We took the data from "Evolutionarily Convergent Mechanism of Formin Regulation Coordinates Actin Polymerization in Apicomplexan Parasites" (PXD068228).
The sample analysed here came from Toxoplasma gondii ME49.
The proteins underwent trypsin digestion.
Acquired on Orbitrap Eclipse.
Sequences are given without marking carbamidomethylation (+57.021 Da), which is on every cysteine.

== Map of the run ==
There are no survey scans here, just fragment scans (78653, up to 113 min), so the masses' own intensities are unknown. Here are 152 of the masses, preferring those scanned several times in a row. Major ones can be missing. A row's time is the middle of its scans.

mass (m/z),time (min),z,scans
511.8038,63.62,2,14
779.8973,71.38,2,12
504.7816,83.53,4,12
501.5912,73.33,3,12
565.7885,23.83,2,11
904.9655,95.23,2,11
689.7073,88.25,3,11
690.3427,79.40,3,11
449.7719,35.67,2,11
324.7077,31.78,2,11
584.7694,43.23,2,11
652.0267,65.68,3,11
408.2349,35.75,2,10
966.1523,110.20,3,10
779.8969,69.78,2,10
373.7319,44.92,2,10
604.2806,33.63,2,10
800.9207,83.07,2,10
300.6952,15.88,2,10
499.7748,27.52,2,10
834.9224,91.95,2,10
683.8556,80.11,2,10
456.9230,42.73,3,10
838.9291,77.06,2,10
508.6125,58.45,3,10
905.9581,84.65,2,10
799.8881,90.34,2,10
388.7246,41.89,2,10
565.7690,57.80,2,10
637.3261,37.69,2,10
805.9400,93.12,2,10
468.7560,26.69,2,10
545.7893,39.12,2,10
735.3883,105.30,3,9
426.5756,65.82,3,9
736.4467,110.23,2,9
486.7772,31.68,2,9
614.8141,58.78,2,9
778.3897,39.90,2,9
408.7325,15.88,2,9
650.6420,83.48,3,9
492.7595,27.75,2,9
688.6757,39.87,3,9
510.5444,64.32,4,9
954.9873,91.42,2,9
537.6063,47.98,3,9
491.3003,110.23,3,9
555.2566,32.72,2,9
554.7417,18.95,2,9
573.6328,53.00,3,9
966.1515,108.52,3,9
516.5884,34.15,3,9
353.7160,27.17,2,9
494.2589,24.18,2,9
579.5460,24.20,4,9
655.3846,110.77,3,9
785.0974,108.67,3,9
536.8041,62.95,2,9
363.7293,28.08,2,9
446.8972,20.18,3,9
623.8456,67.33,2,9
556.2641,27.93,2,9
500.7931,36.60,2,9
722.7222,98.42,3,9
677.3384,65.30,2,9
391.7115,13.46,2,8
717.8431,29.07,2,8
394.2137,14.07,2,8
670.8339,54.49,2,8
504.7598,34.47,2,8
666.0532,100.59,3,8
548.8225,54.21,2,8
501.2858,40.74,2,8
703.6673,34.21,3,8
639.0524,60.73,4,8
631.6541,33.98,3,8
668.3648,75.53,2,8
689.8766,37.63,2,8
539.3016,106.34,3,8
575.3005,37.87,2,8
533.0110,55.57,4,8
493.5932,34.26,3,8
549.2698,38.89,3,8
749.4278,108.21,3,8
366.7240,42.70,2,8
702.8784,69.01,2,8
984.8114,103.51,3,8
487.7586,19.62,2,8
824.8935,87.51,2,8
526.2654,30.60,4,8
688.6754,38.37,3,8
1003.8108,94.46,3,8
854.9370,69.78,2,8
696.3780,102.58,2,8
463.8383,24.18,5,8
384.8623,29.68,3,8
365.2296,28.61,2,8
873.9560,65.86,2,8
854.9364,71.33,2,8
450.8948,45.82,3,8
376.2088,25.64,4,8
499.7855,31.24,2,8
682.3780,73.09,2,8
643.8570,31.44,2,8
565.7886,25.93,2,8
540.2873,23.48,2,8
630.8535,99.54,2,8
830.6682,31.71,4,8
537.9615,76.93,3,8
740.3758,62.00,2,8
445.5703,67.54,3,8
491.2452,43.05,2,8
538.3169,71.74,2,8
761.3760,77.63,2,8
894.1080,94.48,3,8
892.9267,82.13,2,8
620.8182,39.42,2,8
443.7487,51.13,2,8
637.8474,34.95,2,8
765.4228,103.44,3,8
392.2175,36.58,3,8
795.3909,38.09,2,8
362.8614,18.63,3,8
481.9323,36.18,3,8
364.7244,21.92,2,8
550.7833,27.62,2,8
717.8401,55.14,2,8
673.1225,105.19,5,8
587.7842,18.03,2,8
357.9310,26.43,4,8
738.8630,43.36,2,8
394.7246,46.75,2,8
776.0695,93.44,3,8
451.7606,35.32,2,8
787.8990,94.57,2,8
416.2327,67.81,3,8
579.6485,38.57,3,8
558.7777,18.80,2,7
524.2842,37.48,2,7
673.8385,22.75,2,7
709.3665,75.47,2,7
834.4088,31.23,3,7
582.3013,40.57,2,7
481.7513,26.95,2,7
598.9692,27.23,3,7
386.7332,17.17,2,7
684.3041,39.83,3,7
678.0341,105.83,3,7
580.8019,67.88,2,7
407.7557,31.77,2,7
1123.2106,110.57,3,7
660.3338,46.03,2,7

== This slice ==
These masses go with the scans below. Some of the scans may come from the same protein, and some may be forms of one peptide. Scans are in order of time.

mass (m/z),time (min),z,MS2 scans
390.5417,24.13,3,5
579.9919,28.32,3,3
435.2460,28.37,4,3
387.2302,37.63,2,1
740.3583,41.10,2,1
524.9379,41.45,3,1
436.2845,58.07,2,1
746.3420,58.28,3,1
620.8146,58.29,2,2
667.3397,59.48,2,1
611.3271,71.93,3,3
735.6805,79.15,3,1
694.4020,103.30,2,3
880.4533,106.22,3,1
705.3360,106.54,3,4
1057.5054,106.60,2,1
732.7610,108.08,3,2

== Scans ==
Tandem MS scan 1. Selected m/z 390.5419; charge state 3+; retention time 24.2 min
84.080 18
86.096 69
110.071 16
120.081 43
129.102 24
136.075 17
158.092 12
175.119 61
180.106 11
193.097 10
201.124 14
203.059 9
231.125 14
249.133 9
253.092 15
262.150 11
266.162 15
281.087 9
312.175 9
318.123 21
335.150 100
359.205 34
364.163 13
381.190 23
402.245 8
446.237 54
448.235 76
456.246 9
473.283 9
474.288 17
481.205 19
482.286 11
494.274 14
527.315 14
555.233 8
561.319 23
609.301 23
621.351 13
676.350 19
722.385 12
Ranked matches:
- KHDLDLICR | secure, 99%
Protein: Serine/threonine-protein phosphatase (TGME49_310700, A0A125YY13)
Assigned peaks:
m/z 335.150: y2
m/z 448.235: y3
m/z 86.096: imm(L/I)
m/z 175.119: y1
m/z 561.319: y4
m/z 381.190: b3
m/z 609.301: b5
m/z 318.123: y2-NH3
m/z 676.350: y5
m/z 481.205: internal HDLD
m/z 84.080: imm(K-NH3)
m/z 110.071: imm(H)
m/z 266.162: b2
m/z 253.092: internal HD
m/z 494.274: b4
m/z 364.163: b3-NH3
m/z 158.092: y1-NH3
m/z 722.385: b6
m/z 249.133: b2-NH3

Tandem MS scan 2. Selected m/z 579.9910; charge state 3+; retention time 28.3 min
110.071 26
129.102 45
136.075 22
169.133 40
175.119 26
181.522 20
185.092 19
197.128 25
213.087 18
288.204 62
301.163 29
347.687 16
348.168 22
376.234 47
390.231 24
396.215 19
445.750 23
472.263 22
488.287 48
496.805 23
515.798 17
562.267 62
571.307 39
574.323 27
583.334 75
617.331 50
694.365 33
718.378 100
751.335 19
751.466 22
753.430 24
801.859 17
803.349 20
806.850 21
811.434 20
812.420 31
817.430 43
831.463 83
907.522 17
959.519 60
Ranked matches:
- GSRPGKPVQLTEAEIR | secure, 99%
Protein: Serine/threonine-protein phosphatase (TGME49_310700, A0A125YY13)
Assigned peaks:
m/z 718.378: y6
m/z 831.463: y7
m/z 583.334: b6
m/z 288.204: y2
m/z 959.519: y8
m/z 617.331: y5
m/z 488.287: y4
m/z 169.133: internal PV-CO
m/z 301.163: b3
m/z 574.323: precursor-NH3+++
m/z 175.119: y1
m/z 197.128: internal PV
m/z 390.231: b8++
m/z 445.750: b9-NH3++
m/z 907.522: b9

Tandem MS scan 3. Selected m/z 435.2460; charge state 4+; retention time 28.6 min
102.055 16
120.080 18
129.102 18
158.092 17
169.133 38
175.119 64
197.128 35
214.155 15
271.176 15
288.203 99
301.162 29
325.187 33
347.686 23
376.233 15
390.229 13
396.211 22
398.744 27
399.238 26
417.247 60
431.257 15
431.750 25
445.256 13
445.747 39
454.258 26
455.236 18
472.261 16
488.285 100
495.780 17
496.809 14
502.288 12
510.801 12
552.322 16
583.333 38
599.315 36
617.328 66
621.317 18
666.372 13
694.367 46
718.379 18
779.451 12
Same neutral mass as scan 2, in a different charge state and at about the same time. Recurring here: that scan's b3, b6, b8++, y1, y2, y4, y5 and y6.
Ranked matches:
- GSRPGKPVQLTEAEIR | secure, 99%
Protein: Serine/threonine-protein phosphatase (TGME49_310700, A0A125YY13)
Assigned peaks:
m/z 488.285: y4
m/z 288.203: y2
m/z 617.328: y5
m/z 175.119: y1
m/z 417.247: y3
m/z 445.747: b9-NH3++
m/z 169.133: internal PV-CO
m/z 583.333: b6
m/z 599.315: y5-H2O
m/z 197.128: internal PV
m/z 325.187: internal PVQ
m/z 301.162: b3
m/z 454.258: b9++
m/z 399.238: y3-H2O
m/z 455.236: b5
m/z 718.379: y6
m/z 158.092: y1-NH3
m/z 102.055: imm(E)
m/z 552.322: b11-H2O++
m/z 271.176: y2-NH3
m/z 445.256: b9-H2O++
m/z 390.229: b8++
m/z 779.451: b8
m/z 510.801: b10++
m/z 502.288: b10-NH3++

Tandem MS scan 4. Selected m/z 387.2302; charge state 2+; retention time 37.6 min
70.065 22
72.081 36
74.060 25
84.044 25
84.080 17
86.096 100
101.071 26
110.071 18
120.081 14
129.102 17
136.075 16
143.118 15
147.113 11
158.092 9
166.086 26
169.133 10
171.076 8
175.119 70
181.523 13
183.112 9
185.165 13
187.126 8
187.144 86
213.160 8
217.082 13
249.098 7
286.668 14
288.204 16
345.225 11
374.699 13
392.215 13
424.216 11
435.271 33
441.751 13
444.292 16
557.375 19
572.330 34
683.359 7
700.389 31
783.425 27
Ranked matches:
- TDLVGLR | secure, 98%
Protein: B-box zinc finger domain-containing protein (TGME49_242320, A0A125YZK2)
Assigned peaks:
m/z 86.096: imm(L/I)
m/z 175.119: y1
m/z 72.081: imm(V)
m/z 74.060: a1
m/z 557.375: y5
m/z 444.292: y4
m/z 288.204: y2
m/z 217.082: b2
m/z 345.225: y3
m/z 158.092: y1-NH3

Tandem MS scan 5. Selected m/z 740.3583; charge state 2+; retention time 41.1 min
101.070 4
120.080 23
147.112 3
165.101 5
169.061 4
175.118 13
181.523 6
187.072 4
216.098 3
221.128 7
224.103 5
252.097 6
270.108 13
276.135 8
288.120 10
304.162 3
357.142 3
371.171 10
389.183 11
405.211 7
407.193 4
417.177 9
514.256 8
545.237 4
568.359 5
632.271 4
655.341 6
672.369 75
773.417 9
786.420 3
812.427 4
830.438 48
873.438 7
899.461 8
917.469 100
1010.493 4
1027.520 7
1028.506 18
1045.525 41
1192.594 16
Ranked matches:
- EGTFQSGTPGLTER | secure, 99%
Protein: B-box zinc finger domain-containing protein (TGME49_242320, A0A125YZK2)
Assigned peaks:
m/z 917.469: y9
m/z 672.369: y6
m/z 830.438: y8
m/z 1045.525: y10
m/z 120.080: imm(F)
m/z 1028.506: y10-NH3
m/z 1192.594: y11
m/z 270.108: b3-H2O
m/z 175.118: y1
m/z 288.120: b3
m/z 773.417: y7
m/z 417.177: b4-H2O
m/z 276.135: internal FQ
m/z 899.461: y9-H2O
m/z 1027.520: y10-H2O
m/z 405.211: y3
m/z 655.341: y6-NH3
m/z 101.070: imm(Q)
m/z 169.061: b2-H2O
m/z 632.271: b6-H2O
m/z 812.427: y8-H2O
m/z 545.237: b5-H2O
m/z 187.072: b2
m/z 216.098: internal QS
m/z 304.162: y2

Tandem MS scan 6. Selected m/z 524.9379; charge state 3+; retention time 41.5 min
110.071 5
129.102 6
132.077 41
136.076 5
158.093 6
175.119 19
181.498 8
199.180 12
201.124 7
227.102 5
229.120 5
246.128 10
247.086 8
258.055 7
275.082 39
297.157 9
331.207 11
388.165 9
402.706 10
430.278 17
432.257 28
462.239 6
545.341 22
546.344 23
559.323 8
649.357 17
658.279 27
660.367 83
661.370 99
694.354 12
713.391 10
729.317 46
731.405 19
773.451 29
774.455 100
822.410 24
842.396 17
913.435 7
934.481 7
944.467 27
Ranked matches:
- SRPDSDALATEAALR | secure, 99%
Protein: B-box zinc finger domain-containing protein (TGME49_242320, A0A125YZK2)
Assigned peaks:
m/z 660.367: y6
m/z 729.317: b7
m/z 658.279: b6
m/z 731.405: y7
m/z 175.119: y1
m/z 842.396: b8
m/z 430.278: y4
m/z 713.391: y7-H2O
m/z 559.323: y5
m/z 913.435: b9
m/z 158.093: y1-NH3

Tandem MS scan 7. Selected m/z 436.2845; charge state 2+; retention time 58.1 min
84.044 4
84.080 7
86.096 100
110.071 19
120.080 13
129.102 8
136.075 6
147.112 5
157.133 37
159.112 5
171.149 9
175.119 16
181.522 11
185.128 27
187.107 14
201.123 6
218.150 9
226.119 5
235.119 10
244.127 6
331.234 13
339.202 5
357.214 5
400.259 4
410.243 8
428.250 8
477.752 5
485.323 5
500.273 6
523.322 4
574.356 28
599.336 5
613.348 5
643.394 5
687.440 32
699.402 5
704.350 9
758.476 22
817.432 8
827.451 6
Ranked matches:
- LALGSVLAK | secure, 99%
Protein: B-box zinc finger domain-containing protein (TGME49_242320, A0A125YZK2)
Assigned peaks:
m/z 86.096: imm(L/I)
m/z 157.133: a2
m/z 687.440: y7
m/z 574.356: y6
m/z 185.128: b2
m/z 758.476: y8
m/z 187.107: internal SV
m/z 331.234: y3
m/z 218.150: y2
m/z 129.102: y1-H2O
m/z 84.080: imm(K-NH3)
m/z 201.123: y2-NH3
m/z 244.127: internal GSV
m/z 226.119: internal GSV-H2O
m/z 159.112: internal SV-CO
m/z 357.214: internal LGSV
m/z 147.112: y1
m/z 523.322: b6-H2O

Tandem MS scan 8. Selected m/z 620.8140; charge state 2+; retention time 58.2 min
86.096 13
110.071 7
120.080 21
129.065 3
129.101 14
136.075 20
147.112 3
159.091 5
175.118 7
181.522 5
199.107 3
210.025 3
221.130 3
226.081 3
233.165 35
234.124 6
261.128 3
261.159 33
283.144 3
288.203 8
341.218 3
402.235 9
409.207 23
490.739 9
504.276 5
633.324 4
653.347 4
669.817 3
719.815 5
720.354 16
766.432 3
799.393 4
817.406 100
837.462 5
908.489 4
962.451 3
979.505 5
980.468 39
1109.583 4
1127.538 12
Ranked matches:
- IFYPSESELR | secure, 99%
Protein: Alpha-1,3-mannosyl-glycoprotein 2-beta-N-acetylglucosaminyltransferase (TGME49_266310, S8F2D0)
Assigned peaks:
m/z 817.406: y7
m/z 980.468: y8
m/z 233.165: a2
m/z 261.159: b2
m/z 409.207: y7++
m/z 120.080: imm(F)
m/z 136.075: imm(Y)
m/z 720.354: y6
m/z 86.096: imm(L/I)
m/z 1127.538: y9
m/z 490.739: y8++
m/z 288.203: y2
m/z 175.118: y1
m/z 504.276: y4
m/z 633.324: y5
m/z 799.393: y7-H2O
m/z 962.451: y8-H2O

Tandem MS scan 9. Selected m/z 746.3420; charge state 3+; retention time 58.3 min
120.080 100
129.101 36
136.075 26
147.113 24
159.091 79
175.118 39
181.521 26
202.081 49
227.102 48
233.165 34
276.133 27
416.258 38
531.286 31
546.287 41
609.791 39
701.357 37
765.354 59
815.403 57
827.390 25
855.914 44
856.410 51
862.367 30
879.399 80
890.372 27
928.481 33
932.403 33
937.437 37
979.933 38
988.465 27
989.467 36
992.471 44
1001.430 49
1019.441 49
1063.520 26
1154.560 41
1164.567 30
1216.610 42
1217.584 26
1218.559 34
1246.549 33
Ranked matches:
- IFCM[Oxidation]HGGLSPELNSM[Oxidation]DQIR | probable, 90%
Protein: Serine/threonine-protein phosphatase (TGME49_310700, A0A125YY13)
Assigned peaks:
m/z 120.080: imm(F)
m/z 879.399: y7
m/z 765.354: y6
m/z 1001.430: b9-H2O
m/z 1019.441: b9
m/z 202.081: internal NS
m/z 227.102: internal PE
m/z 992.471: y8
m/z 175.118: y1
m/z 609.791: y10++
m/z 979.933: y17-H2O++
m/z 416.258: y3
m/z 701.357: y6-CH4SO
m/z 233.165: a2
m/z 1218.559: y10
m/z 928.481: y8-CH4SO
m/z 932.403: b8
m/z 531.286: y4
m/z 862.367: y7-NH3

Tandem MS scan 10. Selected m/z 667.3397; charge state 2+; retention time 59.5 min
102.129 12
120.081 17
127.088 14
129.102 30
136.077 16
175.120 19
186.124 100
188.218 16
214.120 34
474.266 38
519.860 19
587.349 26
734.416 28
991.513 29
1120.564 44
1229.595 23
Ranked matches:
- NVEEQFLAQAGK | probable, 90%
Protein: B-box zinc finger domain-containing protein (TGME49_242320, A0A125YZK2)
Assigned peaks:
m/z 186.124: a2
m/z 1120.564: y10
m/z 474.266: y5
m/z 214.120: b2
m/z 129.102: y1-H2O
m/z 991.513: y9
m/z 734.416: y7
m/z 587.349: y6
m/z 120.081: imm(F)

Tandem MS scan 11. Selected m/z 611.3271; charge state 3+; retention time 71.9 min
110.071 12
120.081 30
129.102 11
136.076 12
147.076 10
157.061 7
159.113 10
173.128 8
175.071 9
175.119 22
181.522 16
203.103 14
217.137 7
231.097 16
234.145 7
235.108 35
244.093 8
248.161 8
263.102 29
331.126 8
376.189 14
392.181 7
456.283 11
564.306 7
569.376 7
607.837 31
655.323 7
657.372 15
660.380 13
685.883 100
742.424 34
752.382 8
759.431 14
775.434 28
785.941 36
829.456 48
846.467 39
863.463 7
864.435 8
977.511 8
Ranked matches:
- SSSSLGVSSEWRPLLAR | secure, 99%
Protein: Alpha-1,3-mannosyl-glycoprotein 2-beta-N-acetylglucosaminyltransferase (TGME49_266310, S8F2D0)
Assigned peaks:
m/z 685.883: y12++
m/z 829.456: y15++
m/z 785.941: y14++
m/z 742.424: y13++
m/z 607.837: y10++
m/z 175.119: y1
m/z 657.372: y11++
m/z 456.283: y7++
m/z 147.076: a2
m/z 175.071: b2
m/z 331.126: b4-H2O
m/z 244.093: b3-H2O
m/z 157.061: b2-H2O
m/z 569.376: y5

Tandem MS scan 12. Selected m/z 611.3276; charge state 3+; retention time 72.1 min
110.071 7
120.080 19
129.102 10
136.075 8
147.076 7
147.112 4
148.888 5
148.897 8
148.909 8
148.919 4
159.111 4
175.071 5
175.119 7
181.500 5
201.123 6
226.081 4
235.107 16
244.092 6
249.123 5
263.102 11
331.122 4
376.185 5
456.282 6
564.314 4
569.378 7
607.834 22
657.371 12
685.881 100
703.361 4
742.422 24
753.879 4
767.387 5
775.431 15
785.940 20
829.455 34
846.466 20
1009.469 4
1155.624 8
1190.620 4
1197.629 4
Same precursor as scan 11 and at about the same time. Recurring here: scan 11's y5, y7++, y10++, y11++, y12++, y13++, y14++ and y15++.
Ranked matches:
- SSSSLGVSSEWRPLLAR | secure, 99%
Protein: Alpha-1,3-mannosyl-glycoprotein 2-beta-N-acetylglucosaminyltransferase (TGME49_266310, S8F2D0)
Assigned peaks:
m/z 685.881: y12++
m/z 829.455: y15++
m/z 742.422: y13++
m/z 607.834: y10++
m/z 785.940: y14++
m/z 657.371: y11++
m/z 569.378: y5
m/z 147.076: a2
m/z 175.119: y1
m/z 456.282: y7++
m/z 244.092: b3-H2O
m/z 201.123: internal SL
m/z 175.071: b2
m/z 564.314: y9++
m/z 1197.629: y10-NH3
m/z 331.122: b4-H2O

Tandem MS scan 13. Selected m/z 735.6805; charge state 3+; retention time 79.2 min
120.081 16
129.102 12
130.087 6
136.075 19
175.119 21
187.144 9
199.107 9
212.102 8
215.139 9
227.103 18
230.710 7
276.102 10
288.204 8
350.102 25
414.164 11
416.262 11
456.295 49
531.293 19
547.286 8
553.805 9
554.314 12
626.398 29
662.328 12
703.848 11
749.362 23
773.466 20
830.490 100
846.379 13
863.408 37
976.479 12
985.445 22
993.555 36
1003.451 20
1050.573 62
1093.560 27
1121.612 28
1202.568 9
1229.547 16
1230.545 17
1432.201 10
Against scan 9, this peptide measures about 31.98 Da lighter. Recurring here: that scan's y1, y3 and y4.
Ranked matches:
- IFCMHGGLSPELNSMDQIR | secure, 99%
Protein: Serine/threonine-protein phosphatase (TGME49_310700, A0A125YY13)
Assigned peaks:
m/z 863.408: y7
m/z 749.362: y6
m/z 985.445: b9-H2O
m/z 175.119: y1
m/z 1003.451: b9
m/z 531.293: y4
m/z 1230.545: b11 iso1
m/z 1229.547: b11
m/z 120.081: imm(F)
m/z 846.379: y7-NH3
m/z 662.328: y5
m/z 976.479: y8
m/z 416.262: y3
m/z 1202.568: y10
m/z 288.204: y2
Likely also present: SDM[Oxidation]AGYGFGLPLAR, 2+, precursor 735.86. Ions: b3 350.102, y4 456.295, y6 626.398, y7 773.466, y8 830.490, y9 993.555, y10 1050.573, y11 1121.612

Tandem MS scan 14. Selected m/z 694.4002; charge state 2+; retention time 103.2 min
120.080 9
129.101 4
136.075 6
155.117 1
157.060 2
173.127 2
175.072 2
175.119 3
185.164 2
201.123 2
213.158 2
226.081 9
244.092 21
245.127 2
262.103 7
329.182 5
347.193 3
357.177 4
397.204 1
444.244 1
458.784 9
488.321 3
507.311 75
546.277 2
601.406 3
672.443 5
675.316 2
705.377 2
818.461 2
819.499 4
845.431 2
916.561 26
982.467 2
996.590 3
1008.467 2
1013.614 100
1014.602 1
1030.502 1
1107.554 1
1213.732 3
Ranked matches:
- SSSLPPFALLLSR | secure, 99%
Protein: Alpha-1,3-mannosyl-glycoprotein 2-beta-N-acetylglucosaminyltransferase (TGME49_266310, S8F2D0)
Assigned peaks:
m/z 1013.614: y9
m/z 507.311: y9++
m/z 916.561: y8
m/z 244.092: b3-H2O
m/z 458.784: y8++
m/z 120.080: imm(F)
m/z 262.103: b3
m/z 672.443: y6
m/z 357.177: b4-H2O
m/z 996.590: y9-NH3
m/z 601.406: y5
m/z 175.119: y1
m/z 1213.732: y11
m/z 488.321: y4
m/z 201.123: internal SL
m/z 175.072: b2
m/z 173.127: internal SL-CO
m/z 157.060: b2-H2O
m/z 245.127: y2-NH3

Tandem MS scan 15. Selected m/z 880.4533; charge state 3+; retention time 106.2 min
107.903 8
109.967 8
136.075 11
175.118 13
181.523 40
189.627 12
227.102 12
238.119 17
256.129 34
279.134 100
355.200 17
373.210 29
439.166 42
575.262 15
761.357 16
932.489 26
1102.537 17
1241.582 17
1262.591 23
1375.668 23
Ranked matches:
- IVRPTDVPDTGLLCDLLWSDPEK | probable, 90%
Protein: Serine/threonine-protein phosphatase (TGME49_310700, A0A125YY13)
Assigned peaks:
m/z 279.134: y5-H2O++
m/z 373.210: y3
m/z 1262.591: y10
m/z 1375.668: y11
m/z 355.200: y3-H2O
m/z 1102.537: y9
m/z 761.357: y6
m/z 575.262: y5

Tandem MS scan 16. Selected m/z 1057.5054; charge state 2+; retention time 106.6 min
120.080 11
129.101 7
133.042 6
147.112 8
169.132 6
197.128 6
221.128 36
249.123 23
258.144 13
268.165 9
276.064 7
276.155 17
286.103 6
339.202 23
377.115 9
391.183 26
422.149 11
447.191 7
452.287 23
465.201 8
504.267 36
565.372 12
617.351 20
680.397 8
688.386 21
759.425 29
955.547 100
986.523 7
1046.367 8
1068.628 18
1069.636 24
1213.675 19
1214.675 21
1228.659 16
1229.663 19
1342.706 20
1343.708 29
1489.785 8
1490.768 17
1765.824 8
Ranked matches:
- TFTDCFNCLPVAAIIDEK | secure, 99%
Protein: Serine/threonine-protein phosphatase (TGME49_310700, A0A125YY13)
Assigned peaks:
m/z 955.547: y9
m/z 221.128: a2
m/z 504.267: y4
m/z 759.425: y7
m/z 1343.708: y12 iso1
m/z 391.183: y3
m/z 249.123: b2
m/z 452.287: internal PVAAI
m/z 339.202: internal PVAA
m/z 688.386: y6
m/z 617.351: y5
m/z 1342.706: y12
m/z 1229.663: y11 iso1
m/z 1068.628: y10
m/z 276.155: y2
m/z 1228.659: y11
m/z 258.144: y2-H2O
m/z 565.372: internal PVAAII
m/z 422.149: internal CFN
m/z 120.080: imm(F)
m/z 268.165: internal PVA
m/z 377.115: internal TDC
m/z 147.112: y1
m/z 465.201: b4
m/z 1046.367: b8
m/z 1489.785: y13
m/z 129.101: y1-H2O
m/z 447.191: b4-H2O
m/z 276.064: internal DC
m/z 169.132: internal PV-CO
m/z 197.128: internal PV
m/z 133.042: imm(C(cam))

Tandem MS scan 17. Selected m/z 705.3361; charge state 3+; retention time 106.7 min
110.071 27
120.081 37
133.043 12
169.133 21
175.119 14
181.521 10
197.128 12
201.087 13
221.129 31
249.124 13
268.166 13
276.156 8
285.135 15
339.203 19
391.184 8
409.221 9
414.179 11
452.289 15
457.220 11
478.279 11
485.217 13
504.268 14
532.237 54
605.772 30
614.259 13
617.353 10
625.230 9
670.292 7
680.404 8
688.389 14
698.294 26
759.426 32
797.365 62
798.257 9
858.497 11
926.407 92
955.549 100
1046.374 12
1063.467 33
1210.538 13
Same neutral mass as scan 16, at another charge and at about the same time. Recurring here: that scan's b8, y2, y3, y4, y5, y6, y7 and y9.
Ranked matches:
- TFTDCFNCLPVAAIIDEK | secure, 99%
Protein: Serine/threonine-protein phosphatase (TGME49_310700, A0A125YY13)
Assigned peaks:
m/z 955.549: y9
m/z 120.081: imm(F)
m/z 759.426: y7
m/z 221.129: a2
m/z 339.203: internal PVAA
m/z 452.289: internal PVAAI
m/z 504.268: y4
m/z 688.389: y6
m/z 268.166: internal PVA
m/z 249.124: b2
m/z 485.217: internal NCLP
m/z 133.043: imm(C(cam))
m/z 1046.374: b8
m/z 858.497: y8
m/z 478.279: y9++
m/z 617.353: y5
m/z 625.230: b5
m/z 276.156: y2
m/z 391.184: y3

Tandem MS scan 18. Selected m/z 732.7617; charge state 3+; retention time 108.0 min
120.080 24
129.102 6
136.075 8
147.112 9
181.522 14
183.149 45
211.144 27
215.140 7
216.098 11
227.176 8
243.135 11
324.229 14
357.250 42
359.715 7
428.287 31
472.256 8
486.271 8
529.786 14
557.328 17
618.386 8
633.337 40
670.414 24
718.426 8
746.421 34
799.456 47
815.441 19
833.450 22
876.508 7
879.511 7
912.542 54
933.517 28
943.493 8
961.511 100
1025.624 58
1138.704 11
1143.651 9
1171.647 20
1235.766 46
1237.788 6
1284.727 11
Ranked matches:
- SREIFISQPILLELEAPIK | secure, 99%
Protein: Serine/threonine-protein phosphatase (TGME49_310700, A0A125YY13)
Assigned peaks:
m/z 961.511: b8
m/z 1025.624: y9
m/z 912.542: y8
m/z 799.456: y7
m/z 1235.766: y11
m/z 183.149: internal PI-CO
m/z 357.250: y3
m/z 633.337: b5
m/z 746.421: b6
m/z 428.287: y4
m/z 933.517: a8
m/z 211.144: internal PI
m/z 670.414: y6
m/z 120.080: imm(F)
m/z 833.450: b7
m/z 1171.647: b10
m/z 815.441: b7-H2O
m/z 557.328: y5
m/z 529.786: b9++
m/z 324.229: internal PIL
m/z 1138.704: y10
m/z 216.098: internal SQ
m/z 1284.727: b11
m/z 243.135: internal EI
m/z 1143.651: a10
m/z 147.112: y1
m/z 227.176: internal IL
m/z 618.386: y11++
m/z 718.426: a6
m/z 472.256: b8-H2O++
m/z 486.271: b4
m/z 943.493: b8-H2O
m/z 215.140: internal EI-CO
m/z 129.102: y1-H2O

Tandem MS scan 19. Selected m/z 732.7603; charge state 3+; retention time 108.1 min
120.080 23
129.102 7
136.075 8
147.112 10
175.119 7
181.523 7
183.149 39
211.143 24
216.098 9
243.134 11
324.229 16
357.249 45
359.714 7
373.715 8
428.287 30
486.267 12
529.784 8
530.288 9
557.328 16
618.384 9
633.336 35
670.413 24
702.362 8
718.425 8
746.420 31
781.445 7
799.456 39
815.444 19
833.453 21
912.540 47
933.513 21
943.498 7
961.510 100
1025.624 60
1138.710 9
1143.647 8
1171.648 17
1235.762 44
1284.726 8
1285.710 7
The same precursor as scan 18 and at about the same time. Shared peaks include that scan's y5, y6, y7, y8, y9, y10, y11 and y11++.
Ranked matches:
- SREIFISQPILLELEAPIK | secure, 99%
Protein: Serine/threonine-protein phosphatase (TGME49_310700, A0A125YY13)
Assigned peaks:
m/z 961.510: b8
m/z 1025.624: y9
m/z 912.540: y8
m/z 357.249: y3
m/z 1235.762: y11
m/z 799.456: y7
m/z 183.149: internal PI-CO
m/z 633.336: b5
m/z 746.420: b6
m/z 428.287: y4
m/z 670.413: y6
m/z 211.143: internal PI
m/z 120.080: imm(F)
m/z 933.513: a8
m/z 833.453: b7
m/z 815.444: b7-H2O
m/z 1171.648: b10
m/z 557.328: y5
m/z 324.229: internal PIL
m/z 486.267: b4
m/z 243.134: internal EI
m/z 147.112: y1
m/z 618.384: y11++
m/z 216.098: internal SQ
m/z 530.288: b9++ iso1
m/z 1138.710: y10
m/z 718.425: a6
m/z 1284.726: b11
m/z 1143.647: a10
m/z 529.784: b9++
m/z 373.715: b6++
m/z 129.102: y1-H2O
m/z 781.445: y7-H2O
m/z 943.498: b8-H2O

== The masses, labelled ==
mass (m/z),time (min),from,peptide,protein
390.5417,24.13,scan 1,KHDLDLICR,Serine/threonine-protein phosphatase (A0A125YY13)
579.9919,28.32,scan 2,GSRPGKPVQLTEAEIR,Serine/threonine-protein phosphatase (A0A125YY13)
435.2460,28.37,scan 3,GSRPGKPVQLTEAEIR,Serine/threonine-protein phosphatase (A0A125YY13)
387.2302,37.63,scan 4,TDLVGLR,B-box zinc finger domain-containing protein (A0A125YZK2)
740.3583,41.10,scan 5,EGTFQSGTPGLTER,B-box zinc finger domain-containing protein (A0A125YZK2)
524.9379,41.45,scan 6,SRPDSDALATEAALR,B-box zinc finger domain-containing protein (A0A125YZK2)
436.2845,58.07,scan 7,LALGSVLAK,B-box zinc finger domain-containing protein (A0A125YZK2)
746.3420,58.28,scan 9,IFCM[Oxidation]HGGLSPELNSM[Oxidation]DQIR,Serine/threonine-protein phosphatase (A0A125YY13)
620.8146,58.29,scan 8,IFYPSESELR,"Alpha-1,3-mannosyl-glycoprotein 2-beta-N-acetylglucosaminyltransferase (S8F2D0)"
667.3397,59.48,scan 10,NVEEQFLAQAGK,B-box zinc finger domain-containing protein (A0A125YZK2)
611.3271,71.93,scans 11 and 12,SSSSLGVSSEWRPLLAR,"Alpha-1,3-mannosyl-glycoprotein 2-beta-N-acetylglucosaminyltransferase (S8F2D0)"
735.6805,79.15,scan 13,IFCMHGGLSPELNSMDQIR,Serine/threonine-protein phosphatase (A0A125YY13)
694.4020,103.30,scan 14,SSSLPPFALLLSR,"Alpha-1,3-mannosyl-glycoprotein 2-beta-N-acetylglucosaminyltransferase (S8F2D0)"
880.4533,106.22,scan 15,IVRPTDVPDTGLLCDLLWSDPEK,Serine/threonine-protein phosphatase (A0A125YY13)
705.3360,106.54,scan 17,TFTDCFNCLPVAAIIDEK,Serine/threonine-protein phosphatase (A0A125YY13)
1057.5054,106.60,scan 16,TFTDCFNCLPVAAIIDEK,Serine/threonine-protein phosphatase (A0A125YY13)
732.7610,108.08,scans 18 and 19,SREIFISQPILLELEAPIK,Serine/threonine-protein phosphatase (A0A125YY13)

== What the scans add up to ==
- Scans 1, 2, 3, 9, 13, 15, 16, 17, 18 and 19: 6 peptides of Serine/threonine-protein phosphatase (TGME49_310700, A0A125YY13). These scans cover residues 20-35, 41-59, 150-186, 188-210 and 237-245 of its 306 residues.
- Scans 4, 5, 6, 7 and 10: 5 peptides of B-box zinc finger domain-containing protein (TGME49_242320, A0A125YZK2). These scans cover residues 151-159, 879-885, 953-979 and 1029-1042 of its 1073 residues.
- Scans 8, 11, 12 and 14: 3 peptides of Alpha-1,3-mannosyl-glycoprotein 2-beta-N-acetylglucosaminyltransferase (TGME49_266310, S8F2D0). These scans cover residues 389-401, 442-458 and 531-540 of its 599 residues.